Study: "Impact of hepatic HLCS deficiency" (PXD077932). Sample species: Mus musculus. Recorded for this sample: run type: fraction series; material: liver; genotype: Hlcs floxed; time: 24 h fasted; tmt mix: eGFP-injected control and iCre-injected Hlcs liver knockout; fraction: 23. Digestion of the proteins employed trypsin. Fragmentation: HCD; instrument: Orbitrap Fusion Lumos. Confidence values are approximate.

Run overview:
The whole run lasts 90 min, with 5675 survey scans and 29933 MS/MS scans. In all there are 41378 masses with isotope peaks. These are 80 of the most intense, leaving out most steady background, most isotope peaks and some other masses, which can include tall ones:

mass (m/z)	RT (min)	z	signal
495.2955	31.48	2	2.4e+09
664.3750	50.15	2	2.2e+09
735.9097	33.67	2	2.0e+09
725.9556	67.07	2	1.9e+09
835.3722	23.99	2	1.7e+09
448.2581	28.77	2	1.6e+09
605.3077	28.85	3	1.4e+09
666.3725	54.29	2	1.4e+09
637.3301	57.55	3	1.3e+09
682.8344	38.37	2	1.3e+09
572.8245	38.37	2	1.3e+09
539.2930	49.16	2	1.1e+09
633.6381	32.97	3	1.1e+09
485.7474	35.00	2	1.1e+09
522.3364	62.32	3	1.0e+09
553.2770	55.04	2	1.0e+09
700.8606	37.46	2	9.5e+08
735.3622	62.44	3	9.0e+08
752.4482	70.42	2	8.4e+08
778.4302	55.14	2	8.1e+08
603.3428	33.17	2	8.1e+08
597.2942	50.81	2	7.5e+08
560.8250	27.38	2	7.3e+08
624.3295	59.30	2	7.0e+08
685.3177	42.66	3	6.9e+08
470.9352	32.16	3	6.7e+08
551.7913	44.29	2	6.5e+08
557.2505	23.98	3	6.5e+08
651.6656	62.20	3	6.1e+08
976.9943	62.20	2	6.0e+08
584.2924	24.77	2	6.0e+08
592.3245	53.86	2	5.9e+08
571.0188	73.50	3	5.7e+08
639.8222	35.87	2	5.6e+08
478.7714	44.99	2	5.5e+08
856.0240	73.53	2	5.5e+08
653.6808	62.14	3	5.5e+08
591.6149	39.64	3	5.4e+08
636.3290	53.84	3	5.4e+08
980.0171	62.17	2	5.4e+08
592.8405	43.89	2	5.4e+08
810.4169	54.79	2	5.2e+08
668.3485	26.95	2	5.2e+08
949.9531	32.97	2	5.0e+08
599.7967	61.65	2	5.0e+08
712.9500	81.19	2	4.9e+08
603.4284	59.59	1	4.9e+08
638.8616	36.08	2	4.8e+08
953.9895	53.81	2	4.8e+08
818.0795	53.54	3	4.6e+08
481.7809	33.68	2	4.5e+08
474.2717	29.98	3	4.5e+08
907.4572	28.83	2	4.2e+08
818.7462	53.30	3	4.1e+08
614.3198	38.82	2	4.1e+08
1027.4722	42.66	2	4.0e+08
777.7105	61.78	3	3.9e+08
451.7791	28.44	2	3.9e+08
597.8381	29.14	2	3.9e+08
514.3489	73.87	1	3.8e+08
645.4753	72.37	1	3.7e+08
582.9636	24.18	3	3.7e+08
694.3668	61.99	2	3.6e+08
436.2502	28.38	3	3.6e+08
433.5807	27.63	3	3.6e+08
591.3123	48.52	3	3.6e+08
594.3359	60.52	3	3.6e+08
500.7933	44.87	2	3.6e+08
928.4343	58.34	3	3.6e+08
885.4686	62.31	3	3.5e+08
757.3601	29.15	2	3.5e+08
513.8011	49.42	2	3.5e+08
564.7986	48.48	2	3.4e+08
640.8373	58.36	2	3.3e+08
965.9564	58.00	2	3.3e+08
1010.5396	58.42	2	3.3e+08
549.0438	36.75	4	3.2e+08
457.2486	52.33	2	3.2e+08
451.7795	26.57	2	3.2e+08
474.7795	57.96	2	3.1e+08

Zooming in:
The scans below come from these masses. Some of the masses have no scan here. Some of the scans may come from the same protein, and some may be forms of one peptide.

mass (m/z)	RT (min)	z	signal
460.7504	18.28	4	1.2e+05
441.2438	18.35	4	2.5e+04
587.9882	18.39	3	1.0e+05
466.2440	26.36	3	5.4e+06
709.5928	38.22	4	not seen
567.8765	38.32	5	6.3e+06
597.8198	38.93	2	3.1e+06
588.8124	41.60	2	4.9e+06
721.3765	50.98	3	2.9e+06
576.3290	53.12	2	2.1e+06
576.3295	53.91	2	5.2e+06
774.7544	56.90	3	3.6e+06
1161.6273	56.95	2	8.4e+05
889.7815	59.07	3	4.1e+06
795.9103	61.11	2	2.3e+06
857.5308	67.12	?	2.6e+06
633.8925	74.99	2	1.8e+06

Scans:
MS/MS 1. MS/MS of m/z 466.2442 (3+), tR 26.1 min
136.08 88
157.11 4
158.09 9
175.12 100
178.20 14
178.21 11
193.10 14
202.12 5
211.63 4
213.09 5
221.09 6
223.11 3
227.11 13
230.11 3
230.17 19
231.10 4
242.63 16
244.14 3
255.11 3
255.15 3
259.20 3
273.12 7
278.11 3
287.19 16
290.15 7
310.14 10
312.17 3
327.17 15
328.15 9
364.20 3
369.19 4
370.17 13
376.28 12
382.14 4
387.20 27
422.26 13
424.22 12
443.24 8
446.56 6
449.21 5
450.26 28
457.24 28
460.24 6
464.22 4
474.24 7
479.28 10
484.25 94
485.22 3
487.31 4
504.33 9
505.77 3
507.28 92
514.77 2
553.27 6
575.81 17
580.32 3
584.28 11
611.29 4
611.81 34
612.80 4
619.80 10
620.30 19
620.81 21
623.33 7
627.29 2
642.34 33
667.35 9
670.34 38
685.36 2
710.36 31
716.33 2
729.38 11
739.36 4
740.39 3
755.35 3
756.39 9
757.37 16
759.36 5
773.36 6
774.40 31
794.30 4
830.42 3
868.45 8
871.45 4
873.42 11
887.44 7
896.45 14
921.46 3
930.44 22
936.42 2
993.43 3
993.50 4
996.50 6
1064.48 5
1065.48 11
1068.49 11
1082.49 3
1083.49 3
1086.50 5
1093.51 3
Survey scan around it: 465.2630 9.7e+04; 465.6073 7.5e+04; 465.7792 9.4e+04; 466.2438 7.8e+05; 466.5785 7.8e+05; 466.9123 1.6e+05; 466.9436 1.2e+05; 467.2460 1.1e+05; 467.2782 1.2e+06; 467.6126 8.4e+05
Proposed peptides:
1. (tmt)-GYGYSRPPDR (99%)
Protein: Serine hydrolase BPHL (Bphl, Q8R164)
Matched peaks:
m/z 175.12: y1
m/z 484.25: y4
m/z 507.28: b3
m/z 136.08: Y immonium
m/z 670.34: b4
m/z 611.81: b9++
m/z 642.34: a4
m/z 710.36: y6-NH3
m/z 457.24: b6++
m/z 450.26: b2
m/z 387.20: y3
m/z 930.44: y8-NH3
m/z 230.17: whole tag
m/z 757.37: b5
m/z 242.63: y4++
m/z 287.19: b1
m/z 193.10: internal YG-CO
m/z 896.45: b6-NH3
m/z 370.17: y3-NH3
m/z 422.26: a2
m/z 873.42: y7-NH3
m/z 729.38: a5
m/z 479.28: a3
m/z 310.14: internal PPD
m/z 158.09: y1-NH3
m/z 290.15: y2
m/z 623.33: y5-NH3
m/z 273.12: y2-NH3
m/z 474.24: y8++
m/z 221.09: internal YG
m/z 460.24: p-H2O+++
m/z 213.09: internal PD
m/z 157.11: y1-H2O
m/z 993.50: b7-NH3
m/z 739.36: b5-H2O
m/z 464.22: internal GYSR
m/z 369.19: y3-H2O
m/z 505.77: b7++
m/z 312.17: y5-NH3++
m/z 364.20: y6++
m/z 244.14: internal SR
m/z 259.20: a1
m/z 1093.51: y9-NH3

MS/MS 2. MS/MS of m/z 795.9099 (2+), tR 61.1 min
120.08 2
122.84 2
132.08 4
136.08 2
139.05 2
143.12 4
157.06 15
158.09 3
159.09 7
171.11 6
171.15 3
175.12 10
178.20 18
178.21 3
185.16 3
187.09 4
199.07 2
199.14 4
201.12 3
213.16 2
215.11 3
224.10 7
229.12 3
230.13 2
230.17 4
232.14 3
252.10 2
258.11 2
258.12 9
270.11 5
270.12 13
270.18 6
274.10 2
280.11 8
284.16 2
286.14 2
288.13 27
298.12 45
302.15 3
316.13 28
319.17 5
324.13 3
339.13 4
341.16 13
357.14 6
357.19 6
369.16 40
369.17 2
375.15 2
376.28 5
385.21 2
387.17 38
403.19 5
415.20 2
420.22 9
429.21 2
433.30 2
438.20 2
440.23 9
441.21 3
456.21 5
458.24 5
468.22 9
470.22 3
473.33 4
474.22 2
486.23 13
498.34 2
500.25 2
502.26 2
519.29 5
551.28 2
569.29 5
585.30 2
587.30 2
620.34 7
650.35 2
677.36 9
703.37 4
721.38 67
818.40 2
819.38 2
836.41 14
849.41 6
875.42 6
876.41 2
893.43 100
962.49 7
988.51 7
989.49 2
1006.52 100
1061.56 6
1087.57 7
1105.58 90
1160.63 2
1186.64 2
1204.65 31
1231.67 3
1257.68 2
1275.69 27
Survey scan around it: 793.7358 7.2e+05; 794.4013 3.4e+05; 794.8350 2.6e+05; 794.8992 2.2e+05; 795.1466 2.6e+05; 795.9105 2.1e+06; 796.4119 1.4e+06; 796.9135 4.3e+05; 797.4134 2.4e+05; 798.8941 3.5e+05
Proposed peptides:
1. EWAVVLGDTTVTSGR (99%)
Protein: SPRY domain-containing protein 4 (Spryd4, Q91WK1)
Matched peaks:
m/z 1006.52: y10
m/z 893.43: y9
m/z 1105.58: y11
m/z 721.38: y7
m/z 298.12: b2-H2O
m/z 369.16: b3-H2O
m/z 387.17: b3
m/z 1204.65: y12
m/z 316.13: b2
m/z 288.13: a2
m/z 1275.69: y13
m/z 836.41: y8
m/z 486.23: b4
m/z 175.12: y1
m/z 420.22: y4
m/z 258.12: internal WA
m/z 468.22: b4-H2O
m/z 159.09: W immonium
m/z 620.34: y6
m/z 1087.57: y11-H2O
m/z 988.51: y10-H2O
m/z 875.42: y9-H2O
m/z 357.19: internal WAV
m/z 270.18: internal AVV
m/z 171.11: internal AV
m/z 519.29: y5
m/z 319.17: y3
m/z 403.19: y4-NH3
m/z 458.24: a4
m/z 143.12: internal AV-CO
m/z 703.37: y7-H2O
m/z 199.14: internal VV
m/z 158.09: y1-NH3
m/z 232.14: y2
m/z 201.12: internal TV
m/z 215.11: y2-NH3
m/z 171.15: internal VV-CO
m/z 185.16: internal VL-CO
m/z 302.15: y3-NH3
m/z 585.30: b5
m/z 274.10: internal GDT
m/z 286.14: internal LGD
m/z 375.15: internal GDTT
m/z 385.21: internal VLGD
m/z 989.49: y10-NH3
m/z 819.38: y8-NH3
m/z 213.16: internal VL
m/z 230.13: internal WA-CO
m/z 876.41: y9-NH3
m/z 502.26: y5-NH3
m/z 1257.68: y13-H2O
m/z 1186.64: y12-H2O
m/z 818.40: y8-H2O

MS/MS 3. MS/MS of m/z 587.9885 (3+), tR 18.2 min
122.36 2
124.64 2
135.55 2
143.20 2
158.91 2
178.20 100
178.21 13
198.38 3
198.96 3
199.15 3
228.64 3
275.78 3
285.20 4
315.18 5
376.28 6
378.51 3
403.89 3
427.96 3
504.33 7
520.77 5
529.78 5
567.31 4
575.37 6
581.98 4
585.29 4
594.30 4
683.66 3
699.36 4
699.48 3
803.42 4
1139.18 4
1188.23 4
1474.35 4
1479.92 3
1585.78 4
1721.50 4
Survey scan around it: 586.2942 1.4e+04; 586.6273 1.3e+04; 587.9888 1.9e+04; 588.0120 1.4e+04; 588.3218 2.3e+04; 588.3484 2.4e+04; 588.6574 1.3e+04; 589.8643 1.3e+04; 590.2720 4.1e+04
Proposed peptides:
1. (tmt)-RNESPGTSEAQK(tmt) (90%)
Protein: 5'-3' exoribonuclease 1 (Xrn1, P97789)
Matched peaks:
m/z 504.33: y2
m/z 575.37: y3
m/z 376.28: y1
m/z 529.78: b8++
m/z 315.18: b3++
m/z 520.77: b8-H2O++
m/z 585.29: b9-H2O++
m/z 594.30: b9++
m/z 581.98: p-H2O+++
m/z 699.36: b4-NH3

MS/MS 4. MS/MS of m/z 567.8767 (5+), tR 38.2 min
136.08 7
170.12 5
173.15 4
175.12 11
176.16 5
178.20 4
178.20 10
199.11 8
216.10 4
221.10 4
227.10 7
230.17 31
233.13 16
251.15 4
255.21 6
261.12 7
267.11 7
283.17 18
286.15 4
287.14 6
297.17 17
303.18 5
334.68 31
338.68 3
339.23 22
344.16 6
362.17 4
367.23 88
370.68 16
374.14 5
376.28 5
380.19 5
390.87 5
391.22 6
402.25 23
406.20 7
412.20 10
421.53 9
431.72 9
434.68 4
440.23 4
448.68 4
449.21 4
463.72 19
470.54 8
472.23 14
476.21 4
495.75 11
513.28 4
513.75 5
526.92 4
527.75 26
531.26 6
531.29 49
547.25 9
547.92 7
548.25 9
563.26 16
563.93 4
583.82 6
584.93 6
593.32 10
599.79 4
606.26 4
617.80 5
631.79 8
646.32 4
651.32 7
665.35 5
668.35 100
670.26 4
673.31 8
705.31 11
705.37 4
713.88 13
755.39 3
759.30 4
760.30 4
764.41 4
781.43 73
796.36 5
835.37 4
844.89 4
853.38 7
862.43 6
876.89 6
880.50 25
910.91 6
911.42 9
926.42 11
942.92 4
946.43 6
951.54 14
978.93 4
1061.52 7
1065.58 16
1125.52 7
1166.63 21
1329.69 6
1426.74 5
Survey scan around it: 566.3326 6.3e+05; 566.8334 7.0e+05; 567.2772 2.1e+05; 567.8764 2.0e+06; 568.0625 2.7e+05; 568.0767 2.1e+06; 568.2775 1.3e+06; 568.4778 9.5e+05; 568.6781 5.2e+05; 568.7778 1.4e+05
Proposed peptides:
1. (tmt)-HPEM(ox)ADQAHM(ox)PYTNAVIHEVQR (99%)
Protein: Cytochrome P450 2D9 (Cyp2d9, P11714)
Matched peaks:
m/z 668.35: y5
m/z 367.23: b1
m/z 781.43: y6
m/z 531.29: y4
m/z 230.17: whole tag
m/z 334.68: y5++
m/z 527.75: b7++
m/z 880.50: y7
m/z 402.25: y3
m/z 339.23: a1
m/z 1166.63: y10
m/z 463.72: b6++
m/z 297.17: b3++
m/z 233.13: internal PY-CO
m/z 1065.58: y9
m/z 563.26: b8++
m/z 370.68: b4++
m/z 951.54: y8
m/z 713.88: y12++
m/z 705.31: b10++
m/z 926.42: b6
m/z 175.12: y1
m/z 593.32: b3
m/z 547.25: internal PYTNA
m/z 421.53: b9+++
m/z 470.54: b10+++
m/z 631.79: b9++
m/z 199.11: internal PE-CO
m/z 406.20: b5++
m/z 1125.52: b8
m/z 1061.52: b8-CH4SO
m/z 136.08: Y immonium
m/z 227.10: internal PE
m/z 267.11: internal HE
m/z 651.32: y5-NH3
m/z 261.12: internal PY
m/z 1329.69: y11
m/z 862.43: b6-CH4SO
m/z 287.14: internal TNA
m/z 391.22: y6++
m/z 344.16: internal PYT-H2O
m/z 583.82: y10++
m/z 876.89: b13-H2O++
m/z 303.18: y2
m/z 380.19: internal IHE
m/z 1426.74: y12
m/z 665.35: y11++
m/z 374.14: internal PEM(ox)
m/z 476.21: internal PYTN
m/z 362.17: internal PYT
m/z 216.10: internal TN
m/z 251.15: internal IH
m/z 286.15: y2-NH3
m/z 513.28: y4-H2O
m/z 646.32: internal PYTNAV
m/z 942.92: b14++
m/z 764.41: y6-NH3
m/z 705.37: y12-NH3++
m/z 835.37: b12++

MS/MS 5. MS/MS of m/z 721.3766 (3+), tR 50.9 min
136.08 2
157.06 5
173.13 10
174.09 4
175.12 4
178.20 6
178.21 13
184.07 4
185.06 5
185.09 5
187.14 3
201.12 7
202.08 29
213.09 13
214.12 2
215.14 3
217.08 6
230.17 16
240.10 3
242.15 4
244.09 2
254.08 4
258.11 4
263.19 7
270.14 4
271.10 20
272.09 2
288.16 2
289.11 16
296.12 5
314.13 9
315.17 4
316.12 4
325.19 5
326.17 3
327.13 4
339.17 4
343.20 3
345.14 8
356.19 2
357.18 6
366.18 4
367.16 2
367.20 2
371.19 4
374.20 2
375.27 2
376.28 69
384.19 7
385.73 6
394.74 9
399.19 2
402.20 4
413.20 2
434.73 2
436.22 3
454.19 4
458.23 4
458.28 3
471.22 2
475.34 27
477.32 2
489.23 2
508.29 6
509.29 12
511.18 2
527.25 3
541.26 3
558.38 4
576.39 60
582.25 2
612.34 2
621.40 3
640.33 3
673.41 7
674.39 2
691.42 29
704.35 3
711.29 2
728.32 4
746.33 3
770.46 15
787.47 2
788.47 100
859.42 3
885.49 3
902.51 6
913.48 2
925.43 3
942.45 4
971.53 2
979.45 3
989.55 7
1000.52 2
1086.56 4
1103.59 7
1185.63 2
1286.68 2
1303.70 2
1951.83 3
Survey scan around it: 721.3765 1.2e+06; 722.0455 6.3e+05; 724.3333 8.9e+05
Proposed peptides:
1. SNSLSEQLTVNSNPDTVK(tmt) (99%)
Protein: FK506-binding protein 15 (Fkbp15, Q6P9Q6)
Matched peaks:
m/z 788.47: y5
m/z 376.28: y1
m/z 576.39: y3
m/z 691.42: y4
m/z 202.08: b2
m/z 475.34: y2
m/z 271.10: b3-H2O
m/z 289.11: b3
m/z 230.17: whole tag
m/z 770.46: y5-H2O
m/z 213.09: internal PD
m/z 173.13: internal SL-CO
m/z 394.74: y5++
m/z 314.13: internal PDT
m/z 345.14: internal SEQ
m/z 384.19: b4-H2O
m/z 673.41: y4-H2O
m/z 1103.59: y8
m/z 201.12: internal SL
m/z 989.55: y7
m/z 902.51: y6
m/z 385.73: y5-H2O++
m/z 217.08: internal SE
m/z 185.09: internal PD-CO
m/z 185.06: b2-NH3
m/z 325.19: internal QLT-H2O
m/z 296.12: internal PDT-H2O
m/z 402.20: b4
m/z 728.32: b7-H2O
m/z 258.11: internal EQ
m/z 184.07: b2-H2O
m/z 1086.56: y8-NH3
m/z 242.15: internal QL
m/z 315.17: internal NSL
m/z 327.13: internal NPD
m/z 174.09: a2
m/z 942.45: b9-H2O
m/z 558.38: y3-H2O
m/z 270.14: internal SLS-H2O
m/z 458.23: internal LSEQ
m/z 371.19: internal EQL
m/z 316.12: internal NSN
m/z 859.42: b8
m/z 885.49: y6-NH3
m/z 187.14: internal LT-CO
m/z 240.10: internal EQ-H2O
m/z 746.33: b7
m/z 343.20: internal QLT
m/z 215.14: internal LT
m/z 1185.63: y9-NH3
m/z 214.12: internal VN
m/z 272.09: b3-NH3
m/z 971.53: y7-H2O
m/z 374.20: a4
m/z 1303.70: y10
m/z 489.23: b5
m/z 288.16: internal SLS
m/z 674.39: y4-NH3
m/z 471.22: b5-H2O
m/z 413.20: internal PDTV
m/z 1286.68: y10-NH3

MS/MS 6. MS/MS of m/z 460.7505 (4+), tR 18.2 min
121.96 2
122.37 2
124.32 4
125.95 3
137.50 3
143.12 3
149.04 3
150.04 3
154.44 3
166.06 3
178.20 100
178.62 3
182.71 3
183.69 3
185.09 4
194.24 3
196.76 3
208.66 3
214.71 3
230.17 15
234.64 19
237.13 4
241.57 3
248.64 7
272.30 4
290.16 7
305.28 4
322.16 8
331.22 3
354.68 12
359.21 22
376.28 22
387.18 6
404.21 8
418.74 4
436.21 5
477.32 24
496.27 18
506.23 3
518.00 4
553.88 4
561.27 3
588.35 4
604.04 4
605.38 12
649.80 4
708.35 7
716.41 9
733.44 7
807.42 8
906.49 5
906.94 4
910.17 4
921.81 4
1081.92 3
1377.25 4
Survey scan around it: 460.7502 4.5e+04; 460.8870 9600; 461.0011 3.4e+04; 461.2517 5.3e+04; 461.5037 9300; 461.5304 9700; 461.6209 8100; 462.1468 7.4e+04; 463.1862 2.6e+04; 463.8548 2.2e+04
Proposed peptides:
1. (tmt)-EHM(ox)EVVHQQTK(tmt) (99%)
Protein: XIAP-associated factor 1 (Xaf1, Q5NBU8)
Matched peaks:
m/z 477.32: y2
m/z 359.21: b1
m/z 376.28: y1
m/z 496.27: b2
m/z 230.17: whole tag
m/z 605.38: y3
m/z 716.41: y4-NH3
m/z 322.16: b3++
m/z 807.42: b5-CH4SO
m/z 248.64: b2++
m/z 733.44: y4
m/z 708.35: b4-CH4SO
m/z 906.49: b6-CH4SO
m/z 436.21: b5++
m/z 588.35: y3-NH3
m/z 331.22: a1

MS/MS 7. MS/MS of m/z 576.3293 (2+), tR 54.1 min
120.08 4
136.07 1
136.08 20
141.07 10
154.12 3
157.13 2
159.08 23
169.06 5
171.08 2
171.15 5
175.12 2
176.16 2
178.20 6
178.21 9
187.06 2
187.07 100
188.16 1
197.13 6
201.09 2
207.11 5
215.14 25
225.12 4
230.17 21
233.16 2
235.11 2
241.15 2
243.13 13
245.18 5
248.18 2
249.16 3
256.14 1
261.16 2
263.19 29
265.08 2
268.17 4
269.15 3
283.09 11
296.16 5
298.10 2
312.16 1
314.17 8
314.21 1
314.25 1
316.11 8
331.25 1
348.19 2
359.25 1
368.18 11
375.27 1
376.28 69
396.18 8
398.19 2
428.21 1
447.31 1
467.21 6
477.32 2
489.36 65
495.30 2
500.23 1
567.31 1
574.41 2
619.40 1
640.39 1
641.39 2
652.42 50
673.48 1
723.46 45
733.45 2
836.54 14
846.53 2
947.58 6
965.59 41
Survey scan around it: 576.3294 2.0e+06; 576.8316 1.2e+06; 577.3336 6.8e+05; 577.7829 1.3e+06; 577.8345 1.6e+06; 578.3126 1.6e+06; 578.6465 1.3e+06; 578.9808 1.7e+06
Proposed peptides:
1. EALGEYLK(tmt) (95%)
Protein: Activator of 90 kDa heat shock protein ATPase homolog 2 (Ahsa2, Q8N9S3)
Matched peaks:
m/z 376.28: y1
m/z 489.36: y2
m/z 652.42: y3
m/z 230.17: whole tag
m/z 136.08: Y immonium
m/z 314.17: b3
m/z 296.16: b3-H2O
m/z 201.09: b2
m/z 359.25: y1-NH3
m/z 500.23: b5

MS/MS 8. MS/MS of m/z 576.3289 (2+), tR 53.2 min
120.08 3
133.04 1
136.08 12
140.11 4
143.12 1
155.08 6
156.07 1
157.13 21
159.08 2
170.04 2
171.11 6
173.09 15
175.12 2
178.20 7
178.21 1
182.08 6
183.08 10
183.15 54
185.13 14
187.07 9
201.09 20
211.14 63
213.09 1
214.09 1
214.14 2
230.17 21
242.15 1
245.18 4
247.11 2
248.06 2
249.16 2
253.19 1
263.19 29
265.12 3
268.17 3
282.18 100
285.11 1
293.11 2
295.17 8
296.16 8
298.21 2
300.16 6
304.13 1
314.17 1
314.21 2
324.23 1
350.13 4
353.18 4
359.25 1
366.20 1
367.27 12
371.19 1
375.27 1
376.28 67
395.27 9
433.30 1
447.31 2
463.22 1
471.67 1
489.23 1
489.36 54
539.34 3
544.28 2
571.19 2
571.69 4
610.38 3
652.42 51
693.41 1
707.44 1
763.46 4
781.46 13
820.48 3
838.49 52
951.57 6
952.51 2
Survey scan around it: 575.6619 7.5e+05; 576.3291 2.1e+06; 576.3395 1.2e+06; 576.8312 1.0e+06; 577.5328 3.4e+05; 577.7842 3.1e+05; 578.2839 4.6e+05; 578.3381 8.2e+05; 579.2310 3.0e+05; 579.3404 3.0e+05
Same precursor as scan 7. The peaks in common include that scan's b2, b3, y1, y2 and y3.
Proposed peptides:
1. EALGEYLK(tmt) (99%)
Protein: Activator of 90 kDa heat shock protein ATPase homolog 2 (Ahsa2, Q8N9S3)
Matched peaks:
m/z 376.28: y1
m/z 489.36: y2
m/z 838.49: y5
m/z 652.42: y3
m/z 157.13: internal AL-CO
m/z 230.17: whole tag
m/z 201.09: b2
m/z 173.09: a2
m/z 185.13: internal AL
m/z 781.46: y4
m/z 136.08: Y immonium
m/z 183.08: b2-H2O
m/z 187.07: internal GE
m/z 296.16: b3-H2O
m/z 300.16: internal LGE
m/z 951.57: y6
m/z 171.11: internal LG
m/z 350.13: internal GEY
m/z 353.18: b4-H2O
m/z 763.46: y4-H2O
m/z 820.48: y5-H2O
m/z 265.12: internal EY-CO
m/z 293.11: internal EY
m/z 159.08: internal GE-CO
m/z 143.12: internal LG-CO
m/z 371.19: b4
m/z 314.17: b3
m/z 359.25: y1-NH3
m/z 463.22: internal LGEY
m/z 242.15: internal ALG

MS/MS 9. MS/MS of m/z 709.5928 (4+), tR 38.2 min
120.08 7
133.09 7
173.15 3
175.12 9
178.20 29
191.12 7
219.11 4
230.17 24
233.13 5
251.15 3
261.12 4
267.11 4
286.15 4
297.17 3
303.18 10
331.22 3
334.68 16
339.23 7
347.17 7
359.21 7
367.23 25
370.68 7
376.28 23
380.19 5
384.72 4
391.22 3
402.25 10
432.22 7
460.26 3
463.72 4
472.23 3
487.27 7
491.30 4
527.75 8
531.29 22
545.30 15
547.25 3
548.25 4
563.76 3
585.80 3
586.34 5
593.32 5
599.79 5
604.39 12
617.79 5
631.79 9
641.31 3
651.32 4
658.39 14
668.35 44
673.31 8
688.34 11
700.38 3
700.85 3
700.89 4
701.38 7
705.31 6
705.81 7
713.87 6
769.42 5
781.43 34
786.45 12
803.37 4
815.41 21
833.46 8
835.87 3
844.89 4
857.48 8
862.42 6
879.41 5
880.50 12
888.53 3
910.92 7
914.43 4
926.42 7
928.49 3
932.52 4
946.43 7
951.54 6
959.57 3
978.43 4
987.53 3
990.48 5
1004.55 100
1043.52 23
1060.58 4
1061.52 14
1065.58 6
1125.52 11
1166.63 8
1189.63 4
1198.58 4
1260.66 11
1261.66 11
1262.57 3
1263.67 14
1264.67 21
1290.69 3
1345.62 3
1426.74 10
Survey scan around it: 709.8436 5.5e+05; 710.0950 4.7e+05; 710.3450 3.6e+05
Same neutral mass as scan 4, at another charge and at about the same time. The peaks in common include that scan's y6, y6++, y7, y8, y9, y10, y12 and y12++.
Proposed peptides:
1. (tmt)-HPEM(ox)ADQAHM(ox)PYTNAVIHEVQR (99%)
Protein: Cytochrome P450 2D9 (Cyp2d9, P11714)
Matched peaks:
m/z 668.35: y5
m/z 781.43: y6
m/z 367.23: b1
m/z 230.17: whole tag
m/z 531.29: y4
m/z 334.68: y5++
m/z 1061.52: b8-CH4SO
m/z 880.50: y7
m/z 1125.52: b8
m/z 402.25: y3
m/z 303.18: y2
m/z 1426.74: y12
m/z 175.12: y1
m/z 631.79: b9++
m/z 527.75: b7++
m/z 1166.63: y10
m/z 339.23: a1
m/z 926.42: b6
m/z 370.68: b4++
m/z 705.81: b10++ isotope
m/z 713.87: y12++
m/z 705.31: b10++
m/z 1065.58: y9
m/z 862.42: b6-CH4SO
m/z 951.54: y8
m/z 593.32: b3
m/z 380.19: internal IHE
m/z 990.48: b7-CH4SO
m/z 651.32: y5-NH3
m/z 463.72: b6++
m/z 286.15: y2-NH3
m/z 1198.58: b9-CH4SO
m/z 978.43: b15++
m/z 1262.57: b9
m/z 1345.62: b10-CH4SO
m/z 297.17: b3++
m/z 547.25: internal PYTNA
m/z 391.22: y6++
Probable co-eluting peptide: (tmt)-EQVNDLDK(tmt)/2 at m/z 709.90, with y1 376.28, b2 487.27, y2 491.30, b3 586.34, y3 604.39, b4 700.38, b5 815.41, y5 833.46, b6 928.49, y6 932.52, b7 1043.52, y7 1060.58

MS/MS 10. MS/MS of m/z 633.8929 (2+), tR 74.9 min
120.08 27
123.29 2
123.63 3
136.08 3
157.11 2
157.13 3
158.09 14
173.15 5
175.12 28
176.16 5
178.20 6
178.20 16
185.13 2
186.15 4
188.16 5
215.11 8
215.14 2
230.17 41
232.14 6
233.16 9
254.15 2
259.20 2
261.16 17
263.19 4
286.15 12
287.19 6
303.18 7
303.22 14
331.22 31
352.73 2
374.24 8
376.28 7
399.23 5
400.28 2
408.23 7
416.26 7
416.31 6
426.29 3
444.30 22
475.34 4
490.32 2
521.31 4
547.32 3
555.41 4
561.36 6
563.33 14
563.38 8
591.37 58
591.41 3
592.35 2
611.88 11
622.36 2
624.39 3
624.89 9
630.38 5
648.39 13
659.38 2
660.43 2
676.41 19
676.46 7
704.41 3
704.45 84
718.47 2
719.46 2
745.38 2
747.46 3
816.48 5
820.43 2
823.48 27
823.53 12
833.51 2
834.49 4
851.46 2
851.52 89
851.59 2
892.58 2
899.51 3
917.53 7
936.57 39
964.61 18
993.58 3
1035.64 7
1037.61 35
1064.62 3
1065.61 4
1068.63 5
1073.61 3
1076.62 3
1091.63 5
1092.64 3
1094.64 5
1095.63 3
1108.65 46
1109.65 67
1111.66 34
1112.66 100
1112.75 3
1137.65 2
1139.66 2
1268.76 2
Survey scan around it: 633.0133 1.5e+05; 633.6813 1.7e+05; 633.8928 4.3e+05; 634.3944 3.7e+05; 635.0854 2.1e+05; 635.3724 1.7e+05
Proposed peptides:
1. (tmt)-TLFLFIAGR (99%)
Protein: Glycogen [starch] synthase, liver (Gys2, Q8VCB3)
Matched peaks:
m/z 851.52: b5
m/z 704.45: b4
m/z 591.37: b3
m/z 230.17: whole tag
m/z 936.57: y8
m/z 331.22: b1
m/z 175.12: y1
m/z 823.48: y7
m/z 120.08: F immonium
m/z 444.30: b2
m/z 676.41: y6
m/z 964.61: b6
m/z 261.16: internal LF
m/z 158.09: y1-NH3
m/z 563.33: y5
m/z 303.22: a1
m/z 286.15: y3-NH3
m/z 823.53: a5
m/z 233.16: internal LF-CO
m/z 624.89: p-H2O++
m/z 374.24: internal LFL
m/z 215.11: y2-NH3
m/z 563.38: a3
m/z 303.18: y3
m/z 416.26: y4
m/z 1035.64: b7
m/z 676.46: a4
m/z 408.23: internal FLF
m/z 416.31: a2
m/z 232.14: y2
m/z 399.23: y4-NH3
m/z 521.31: internal LFLF
m/z 426.29: b2-H2O
m/z 157.13: internal IA-CO
m/z 659.38: y6-NH3
m/z 833.51: b5-H2O
m/z 185.13: internal IA
m/z 157.11: y1-H2O

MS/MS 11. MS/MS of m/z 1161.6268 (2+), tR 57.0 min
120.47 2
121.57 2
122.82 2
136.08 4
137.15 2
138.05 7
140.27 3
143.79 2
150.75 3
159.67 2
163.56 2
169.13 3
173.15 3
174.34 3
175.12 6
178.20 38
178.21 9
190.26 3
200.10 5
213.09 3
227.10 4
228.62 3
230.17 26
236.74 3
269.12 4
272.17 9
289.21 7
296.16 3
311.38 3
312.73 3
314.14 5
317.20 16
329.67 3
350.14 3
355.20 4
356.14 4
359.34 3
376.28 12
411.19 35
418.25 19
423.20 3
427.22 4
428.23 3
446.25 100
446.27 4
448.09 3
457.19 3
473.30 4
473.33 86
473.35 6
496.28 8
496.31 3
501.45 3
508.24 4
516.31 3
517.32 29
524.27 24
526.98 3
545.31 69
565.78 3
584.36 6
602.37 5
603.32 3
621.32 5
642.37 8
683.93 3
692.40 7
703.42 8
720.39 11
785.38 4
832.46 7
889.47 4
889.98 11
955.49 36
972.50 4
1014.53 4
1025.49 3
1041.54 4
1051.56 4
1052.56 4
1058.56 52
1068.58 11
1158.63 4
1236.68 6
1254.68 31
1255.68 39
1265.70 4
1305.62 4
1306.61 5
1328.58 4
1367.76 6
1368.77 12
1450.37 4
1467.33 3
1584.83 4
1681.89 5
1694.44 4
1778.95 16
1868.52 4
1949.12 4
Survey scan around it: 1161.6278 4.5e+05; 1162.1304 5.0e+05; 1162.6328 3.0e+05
Proposed peptides:
1. (tmt)-SEVPPTDIPVPEETEPK(tmt) (99%)
Protein: Glucosidase 2 subunit beta (Prkcsh, O08795)
Matched peaks:
m/z 446.25: b2
m/z 473.33: y2
m/z 545.31: b3
m/z 1058.56: y7
m/z 1255.68: y9 isotope
m/z 955.49: b7
m/z 411.19: internal PPTD
m/z 1254.68: y9
m/z 517.32: a3
m/z 230.17: whole tag
m/z 524.27: internal PPTDI
m/z 418.25: a2
m/z 317.20: b1
m/z 376.28: y1
m/z 1068.58: b8
m/z 703.42: y4
m/z 642.37: b4
m/z 832.46: y5
m/z 289.21: a1
m/z 1367.76: y10
m/z 584.36: y3-H2O
m/z 1236.68: y9-H2O
m/z 621.32: internal PPTDIP
m/z 602.37: y3
m/z 314.14: internal PTD
m/z 889.47: y14++
m/z 1041.54: y7-NH3
m/z 227.10: internal PE
m/z 427.22: internal PTDI
m/z 356.14: internal PEE
m/z 428.23: b2-H2O
m/z 457.19: internal PEET
m/z 296.16: internal PPT

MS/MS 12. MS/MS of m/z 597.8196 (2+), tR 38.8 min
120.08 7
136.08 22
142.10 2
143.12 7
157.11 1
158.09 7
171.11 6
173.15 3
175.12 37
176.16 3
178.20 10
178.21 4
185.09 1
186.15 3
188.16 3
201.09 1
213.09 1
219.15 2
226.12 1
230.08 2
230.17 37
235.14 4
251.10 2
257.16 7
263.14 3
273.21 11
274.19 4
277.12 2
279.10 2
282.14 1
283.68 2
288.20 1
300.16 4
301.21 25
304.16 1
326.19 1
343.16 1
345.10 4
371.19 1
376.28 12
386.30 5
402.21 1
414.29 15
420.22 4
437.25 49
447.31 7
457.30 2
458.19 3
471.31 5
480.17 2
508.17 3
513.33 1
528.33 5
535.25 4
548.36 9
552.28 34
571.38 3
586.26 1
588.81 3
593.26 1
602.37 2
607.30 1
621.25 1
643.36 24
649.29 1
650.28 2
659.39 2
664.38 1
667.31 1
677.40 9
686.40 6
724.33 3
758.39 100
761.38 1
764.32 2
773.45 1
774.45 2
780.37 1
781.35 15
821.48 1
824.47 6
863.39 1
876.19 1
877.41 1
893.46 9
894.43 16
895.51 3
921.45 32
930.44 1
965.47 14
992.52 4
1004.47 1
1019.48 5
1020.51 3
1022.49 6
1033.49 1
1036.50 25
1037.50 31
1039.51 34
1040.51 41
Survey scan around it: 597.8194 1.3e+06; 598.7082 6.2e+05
Proposed peptides:
1. (tmt)-AIGGDDYVR (99%)
Protein: Prenylcysteine oxidase 1 (Pcyox1, Q9CQF9)
Matched peaks:
m/z 758.39: b6
m/z 437.25: y3
m/z 175.12: y1
m/z 230.17: whole tag
m/z 552.28: y4
m/z 921.45: b7
m/z 301.21: b1
m/z 643.36: b5
m/z 136.08: Y immonium
m/z 894.43: y8
m/z 781.35: y7
m/z 414.29: b2
m/z 273.21: a1
m/z 893.46: a7
m/z 143.12: internal IG-CO
m/z 257.16: y2-NH3
m/z 158.09: y1-NH3
m/z 171.11: internal IG
m/z 528.33: b4
m/z 386.30: a2
m/z 471.31: b3
m/z 992.52: a8
m/z 274.19: y2
m/z 235.14: internal YV-CO
m/z 420.22: y3-NH3
m/z 345.10: internal GGDD
m/z 535.25: y4-NH3
m/z 724.33: y6
m/z 588.81: p-H2O++
m/z 1020.51: b8
m/z 263.14: internal YV
m/z 279.10: internal DY
m/z 251.10: internal DY-CO
m/z 764.32: y7-NH3
m/z 650.28: y5-NH3
m/z 230.08: internal GGD
m/z 877.41: y8-NH3
m/z 667.31: y5
m/z 649.29: y5-H2O
m/z 157.11: y1-H2O
m/z 343.16: internal IGGD

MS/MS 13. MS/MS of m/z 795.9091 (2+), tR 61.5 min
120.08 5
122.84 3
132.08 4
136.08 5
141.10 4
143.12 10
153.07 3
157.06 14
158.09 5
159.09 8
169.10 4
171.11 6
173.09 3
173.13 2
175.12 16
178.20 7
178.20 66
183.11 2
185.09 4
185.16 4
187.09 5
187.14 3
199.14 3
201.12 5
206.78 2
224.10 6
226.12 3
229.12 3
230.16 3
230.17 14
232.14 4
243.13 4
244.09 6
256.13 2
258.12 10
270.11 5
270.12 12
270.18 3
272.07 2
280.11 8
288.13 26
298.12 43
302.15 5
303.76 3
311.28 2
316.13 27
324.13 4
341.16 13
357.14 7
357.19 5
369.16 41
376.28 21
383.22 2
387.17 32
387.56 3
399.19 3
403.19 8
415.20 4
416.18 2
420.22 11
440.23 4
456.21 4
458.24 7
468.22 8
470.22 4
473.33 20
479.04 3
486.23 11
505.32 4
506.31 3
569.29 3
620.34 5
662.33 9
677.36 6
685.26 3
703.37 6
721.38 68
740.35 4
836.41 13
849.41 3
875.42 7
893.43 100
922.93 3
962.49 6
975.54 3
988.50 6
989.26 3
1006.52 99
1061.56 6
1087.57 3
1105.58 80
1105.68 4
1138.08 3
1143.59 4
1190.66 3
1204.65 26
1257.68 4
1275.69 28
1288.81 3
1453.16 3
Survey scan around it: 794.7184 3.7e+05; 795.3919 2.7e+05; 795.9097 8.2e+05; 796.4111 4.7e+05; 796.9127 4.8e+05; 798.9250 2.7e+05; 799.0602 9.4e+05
Same precursor as scan 2 and at about the same time. Recurring here: scan 2's y6, y7, y8, y9, y10, y11, y12 and y13.
Proposed peptides:
1. EWAVVLGDTTVTSGR (99%)
Protein: SPRY domain-containing protein 4 (Spryd4, Q91WK1)
Matched peaks:
m/z 893.43: y9
m/z 1006.52: y10
m/z 1105.58: y11
m/z 721.38: y7
m/z 298.12: b2-H2O
m/z 369.16: b3-H2O
m/z 387.17: b3
m/z 1275.69: y13
m/z 316.13: b2
m/z 288.13: a2
m/z 1204.65: y12
m/z 175.12: y1
m/z 836.41: y8
m/z 420.22: y4
m/z 486.23: b4
m/z 258.12: internal WA
m/z 143.12: internal AV-CO
m/z 159.09: W immonium
m/z 403.19: y4-NH3
m/z 468.22: b4-H2O
m/z 458.24: a4
m/z 875.42: y9-H2O
m/z 171.11: internal AV
m/z 988.50: y10-H2O
m/z 703.37: y7-H2O
m/z 620.34: y6
m/z 158.09: y1-NH3
m/z 302.15: y3-NH3
m/z 201.12: internal TV
m/z 357.19: internal WAV
m/z 232.14: y2
m/z 1257.68: y13-H2O
m/z 270.18: internal AVV
m/z 1087.57: y11-H2O
m/z 199.14: internal VV
m/z 173.13: internal TV-CO
m/z 183.11: internal TV-H2O

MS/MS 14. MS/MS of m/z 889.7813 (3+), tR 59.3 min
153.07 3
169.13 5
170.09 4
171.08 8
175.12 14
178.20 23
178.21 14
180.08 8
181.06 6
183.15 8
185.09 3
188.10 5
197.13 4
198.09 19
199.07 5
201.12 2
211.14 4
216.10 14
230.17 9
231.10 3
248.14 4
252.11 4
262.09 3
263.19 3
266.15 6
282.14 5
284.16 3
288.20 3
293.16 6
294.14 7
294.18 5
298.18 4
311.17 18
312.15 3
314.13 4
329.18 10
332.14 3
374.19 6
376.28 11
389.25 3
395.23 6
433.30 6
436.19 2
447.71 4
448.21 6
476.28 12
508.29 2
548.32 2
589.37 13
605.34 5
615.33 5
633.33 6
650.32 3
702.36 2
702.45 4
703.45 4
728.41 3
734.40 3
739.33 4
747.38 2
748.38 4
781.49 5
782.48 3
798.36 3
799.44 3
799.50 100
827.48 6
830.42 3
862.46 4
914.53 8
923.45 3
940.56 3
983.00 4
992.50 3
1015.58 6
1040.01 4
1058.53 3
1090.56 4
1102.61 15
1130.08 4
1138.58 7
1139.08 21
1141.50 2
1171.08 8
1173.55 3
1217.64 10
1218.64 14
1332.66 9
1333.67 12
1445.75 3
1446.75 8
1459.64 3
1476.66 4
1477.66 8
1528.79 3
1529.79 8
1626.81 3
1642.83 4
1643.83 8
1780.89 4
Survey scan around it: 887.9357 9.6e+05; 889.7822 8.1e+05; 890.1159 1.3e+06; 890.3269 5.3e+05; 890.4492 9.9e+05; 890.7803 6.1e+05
Proposed peptides:
1. QSLPPVTTHNM(ox)IDDSTDPILSTIR (99%)
Protein: Glycogen [starch] synthase, liver (Gys2, Q8VCB3)
Matched peaks:
m/z 799.50: y7
m/z 198.09: b2-H2O
m/z 311.17: b3-H2O
m/z 1102.61: y10
m/z 1218.64: y11 isotope
m/z 175.12: y1
m/z 216.10: b2
m/z 589.37: y5
m/z 476.28: y4
m/z 1333.67: y12 isotope
m/z 329.18: b3
m/z 1217.64: y11
m/z 1332.66: y12
m/z 914.53: y8
m/z 183.15: internal LP-CO
m/z 633.33: internal PPVTTH
m/z 395.23: internal SLPP
m/z 1015.58: y9
m/z 294.18: internal PPV
m/z 199.07: b2-NH3
m/z 188.10: a2
m/z 169.13: internal PV-CO
m/z 781.49: y7-H2O
m/z 252.11: internal HN
m/z 197.13: internal PV
m/z 298.18: internal SLP
m/z 1642.83: y15-CH4SO
m/z 314.13: internal TDP
m/z 702.45: y6
m/z 211.14: internal LP
m/z 782.48: y7-NH3
m/z 312.15: b3-NH3
m/z 1528.79: y14-CH4SO
m/z 1058.53: b10-NH3
m/z 650.32: internal PVTTHN
m/z 288.20: y2
m/z 1445.75: y13
m/z 262.09: internal NM(ox)
m/z 389.25: y3
m/z 508.29: y9++
m/z 201.12: internal SL

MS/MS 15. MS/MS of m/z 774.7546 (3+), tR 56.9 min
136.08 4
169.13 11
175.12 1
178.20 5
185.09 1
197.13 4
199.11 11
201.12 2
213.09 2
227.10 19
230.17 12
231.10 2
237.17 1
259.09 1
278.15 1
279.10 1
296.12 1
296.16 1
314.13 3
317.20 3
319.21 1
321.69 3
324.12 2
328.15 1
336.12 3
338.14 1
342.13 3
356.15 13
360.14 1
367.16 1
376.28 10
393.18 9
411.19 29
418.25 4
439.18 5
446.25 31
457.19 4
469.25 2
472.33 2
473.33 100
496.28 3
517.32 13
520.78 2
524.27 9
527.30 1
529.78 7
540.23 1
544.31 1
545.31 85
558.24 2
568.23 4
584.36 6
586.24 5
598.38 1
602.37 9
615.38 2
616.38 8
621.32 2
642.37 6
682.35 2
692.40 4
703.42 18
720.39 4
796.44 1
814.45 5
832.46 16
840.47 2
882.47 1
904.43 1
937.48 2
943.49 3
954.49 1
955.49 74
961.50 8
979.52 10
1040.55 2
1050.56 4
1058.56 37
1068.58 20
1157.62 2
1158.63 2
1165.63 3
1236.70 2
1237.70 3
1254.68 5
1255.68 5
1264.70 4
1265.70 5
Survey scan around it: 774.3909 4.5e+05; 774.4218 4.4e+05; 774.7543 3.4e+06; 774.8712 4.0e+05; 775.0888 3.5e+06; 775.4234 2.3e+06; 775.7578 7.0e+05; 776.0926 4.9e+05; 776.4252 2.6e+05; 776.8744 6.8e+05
The same neutral mass as scan 11, at another charge and at about the same time. The peaks in common include scan 11's b8, y1, y2, y3, y4, y5, y7 and y9.
Proposed peptides:
1. (tmt)-SEVPPTDIPVPEETEPK(tmt) (99%)
Protein: Glucosidase 2 subunit beta (Prkcsh, O08795)
Matched peaks:
m/z 473.33: y2
m/z 545.31: b3
m/z 955.49: b7
m/z 1058.56: y7
m/z 446.25: b2
m/z 411.19: internal PPTD
m/z 1068.58: b8
m/z 227.10: internal PE
m/z 703.42: y4
m/z 832.46: y5
m/z 517.32: a3
m/z 356.15: internal PEE
m/z 230.17: whole tag
m/z 169.13: internal VP-CO
m/z 199.11: internal PT
m/z 376.28: y1
m/z 602.37: y3
m/z 524.27: internal PPTDI
m/z 961.50: y6
m/z 529.78: y7++
m/z 584.36: y3-H2O
m/z 642.37: b4
m/z 1255.68: y9 isotope
m/z 1265.70: b10 isotope
m/z 1254.68: y9
m/z 814.45: y5-H2O
m/z 586.24: internal PEETE
m/z 1264.70: b10
m/z 457.19: internal PEET
m/z 197.13: internal VP
m/z 1050.56: b8-H2O
m/z 418.25: a2
m/z 1165.63: b9
m/z 317.20: b1
m/z 314.13: internal PTD
m/z 342.13: internal EET-H2O
m/z 943.49: y6-H2O
m/z 937.48: b7-H2O
m/z 520.78: y7-H2O++
m/z 840.47: b6
m/z 1040.55: y7-H2O
m/z 1158.63: y8 isotope
m/z 1157.62: y8
m/z 621.32: internal PPTDIP
m/z 231.10: internal ET
m/z 1236.70: a10
m/z 213.09: internal ET-H2O
m/z 278.15: internal PPT-H2O
m/z 328.15: internal TEP
m/z 296.12: internal PTD-H2O
m/z 237.17: y2++
m/z 527.30: b3-H2O
m/z 259.09: internal EE
m/z 296.16: internal PPT
m/z 360.14: internal EET
m/z 338.14: internal PEE-H2O

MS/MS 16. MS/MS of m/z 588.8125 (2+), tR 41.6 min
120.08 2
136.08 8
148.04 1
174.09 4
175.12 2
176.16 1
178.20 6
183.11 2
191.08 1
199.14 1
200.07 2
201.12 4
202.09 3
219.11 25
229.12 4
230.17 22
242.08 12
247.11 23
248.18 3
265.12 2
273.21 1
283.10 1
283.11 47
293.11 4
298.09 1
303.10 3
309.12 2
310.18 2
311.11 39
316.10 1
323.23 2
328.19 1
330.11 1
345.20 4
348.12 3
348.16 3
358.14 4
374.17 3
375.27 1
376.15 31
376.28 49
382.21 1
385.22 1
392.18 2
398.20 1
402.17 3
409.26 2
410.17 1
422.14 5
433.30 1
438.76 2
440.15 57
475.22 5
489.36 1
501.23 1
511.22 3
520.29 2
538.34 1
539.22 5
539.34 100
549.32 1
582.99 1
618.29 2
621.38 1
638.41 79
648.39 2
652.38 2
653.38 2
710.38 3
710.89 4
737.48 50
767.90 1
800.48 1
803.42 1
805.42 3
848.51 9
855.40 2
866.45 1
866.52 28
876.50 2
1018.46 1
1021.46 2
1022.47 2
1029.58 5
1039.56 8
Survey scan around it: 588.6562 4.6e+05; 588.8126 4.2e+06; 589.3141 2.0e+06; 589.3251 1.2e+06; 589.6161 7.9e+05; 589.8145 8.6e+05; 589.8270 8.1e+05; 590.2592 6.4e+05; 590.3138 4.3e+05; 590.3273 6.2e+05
Proposed peptides:
1. M(ox)YEVVYK(tmt) (99%)
Protein: Prenylcysteine oxidase 1 (Pcyox1, Q9CQF9)
Matched peaks:
m/z 539.34: y2
m/z 638.41: y3
m/z 440.15: b3
m/z 737.48: y4
m/z 376.28: y1
m/z 283.11: a2
m/z 311.11: b2
m/z 376.15: b3-CH4SO
m/z 866.52: y5
m/z 247.11: b2-CH4SO
m/z 230.17: whole tag
m/z 848.51: y5-H2O
m/z 136.08: Y immonium
m/z 539.22: b4
m/z 422.14: b3-H2O
m/z 475.22: b4-CH4SO
m/z 1029.58: y6
m/z 293.11: internal YE
m/z 201.12: internal EV-CO
m/z 229.12: internal EV
m/z 374.17: internal YEV-H2O
m/z 511.22: a4
m/z 392.18: internal YEV
m/z 265.12: internal YE-CO
m/z 310.18: internal EVV-H2O
m/z 199.14: internal VV
m/z 621.38: y3-NH3
m/z 328.19: internal EVV

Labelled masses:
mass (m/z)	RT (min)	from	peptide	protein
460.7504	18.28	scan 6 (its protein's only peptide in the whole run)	(tmt)-EHM(ox)EVVHQQTK(tmt)	Xaf1 (rests on one peptide)
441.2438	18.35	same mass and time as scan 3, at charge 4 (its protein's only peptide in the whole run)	(tmt)-RNESPGTSEAQK(tmt)	Xrn1 (rests on one peptide)
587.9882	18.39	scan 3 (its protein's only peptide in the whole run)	(tmt)-RNESPGTSEAQK(tmt)	Xrn1 (rests on one peptide)
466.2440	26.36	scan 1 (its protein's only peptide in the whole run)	(tmt)-GYGYSRPPDR	Bphl (rests on one peptide)
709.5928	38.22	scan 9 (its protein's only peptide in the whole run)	(tmt)-HPEM(ox)ADQAHM(ox)PYTNAVIHEVQR	Cyp2d9 (rests on one peptide)
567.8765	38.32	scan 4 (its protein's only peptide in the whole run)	(tmt)-HPEM(ox)ADQAHM(ox)PYTNAVIHEVQR	Cyp2d9 (rests on one peptide)
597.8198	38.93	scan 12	(tmt)-AIGGDDYVR	Pcyox1
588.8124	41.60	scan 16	M(ox)YEVVYK(tmt)	Pcyox1
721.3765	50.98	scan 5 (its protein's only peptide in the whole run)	SNSLSEQLTVNSNPDTVK(tmt)	Fkbp15 (rests on one peptide)
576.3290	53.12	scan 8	EALGEYLK(tmt)	Ahsa2
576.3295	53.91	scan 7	EALGEYLK(tmt)	Ahsa2
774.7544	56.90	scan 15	(tmt)-SEVPPTDIPVPEETEPK(tmt)	Prkcsh
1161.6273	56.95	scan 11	(tmt)-SEVPPTDIPVPEETEPK(tmt)	Prkcsh
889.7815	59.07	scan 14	QSLPPVTTHNM(ox)IDDSTDPILSTIR	Gys2
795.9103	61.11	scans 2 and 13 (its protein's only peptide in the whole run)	EWAVVLGDTTVTSGR	Spryd4 (rests on one peptide)
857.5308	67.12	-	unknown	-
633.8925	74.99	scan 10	(tmt)-TLFLFIAGR	Gys2

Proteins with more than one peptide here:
- Scans 10 and 14: 2 peptides of Glycogen [starch] synthase, liver (Gys2, Q8VCB3). These scans cover residues 323-331 and 438-461 of its 704 residues.
- Scans 12 and 16: 2 peptides of Prenylcysteine oxidase 1 (Pcyox1, Q9CQF9). These scans cover residues 185-193 and 292-298 of its 505 residues.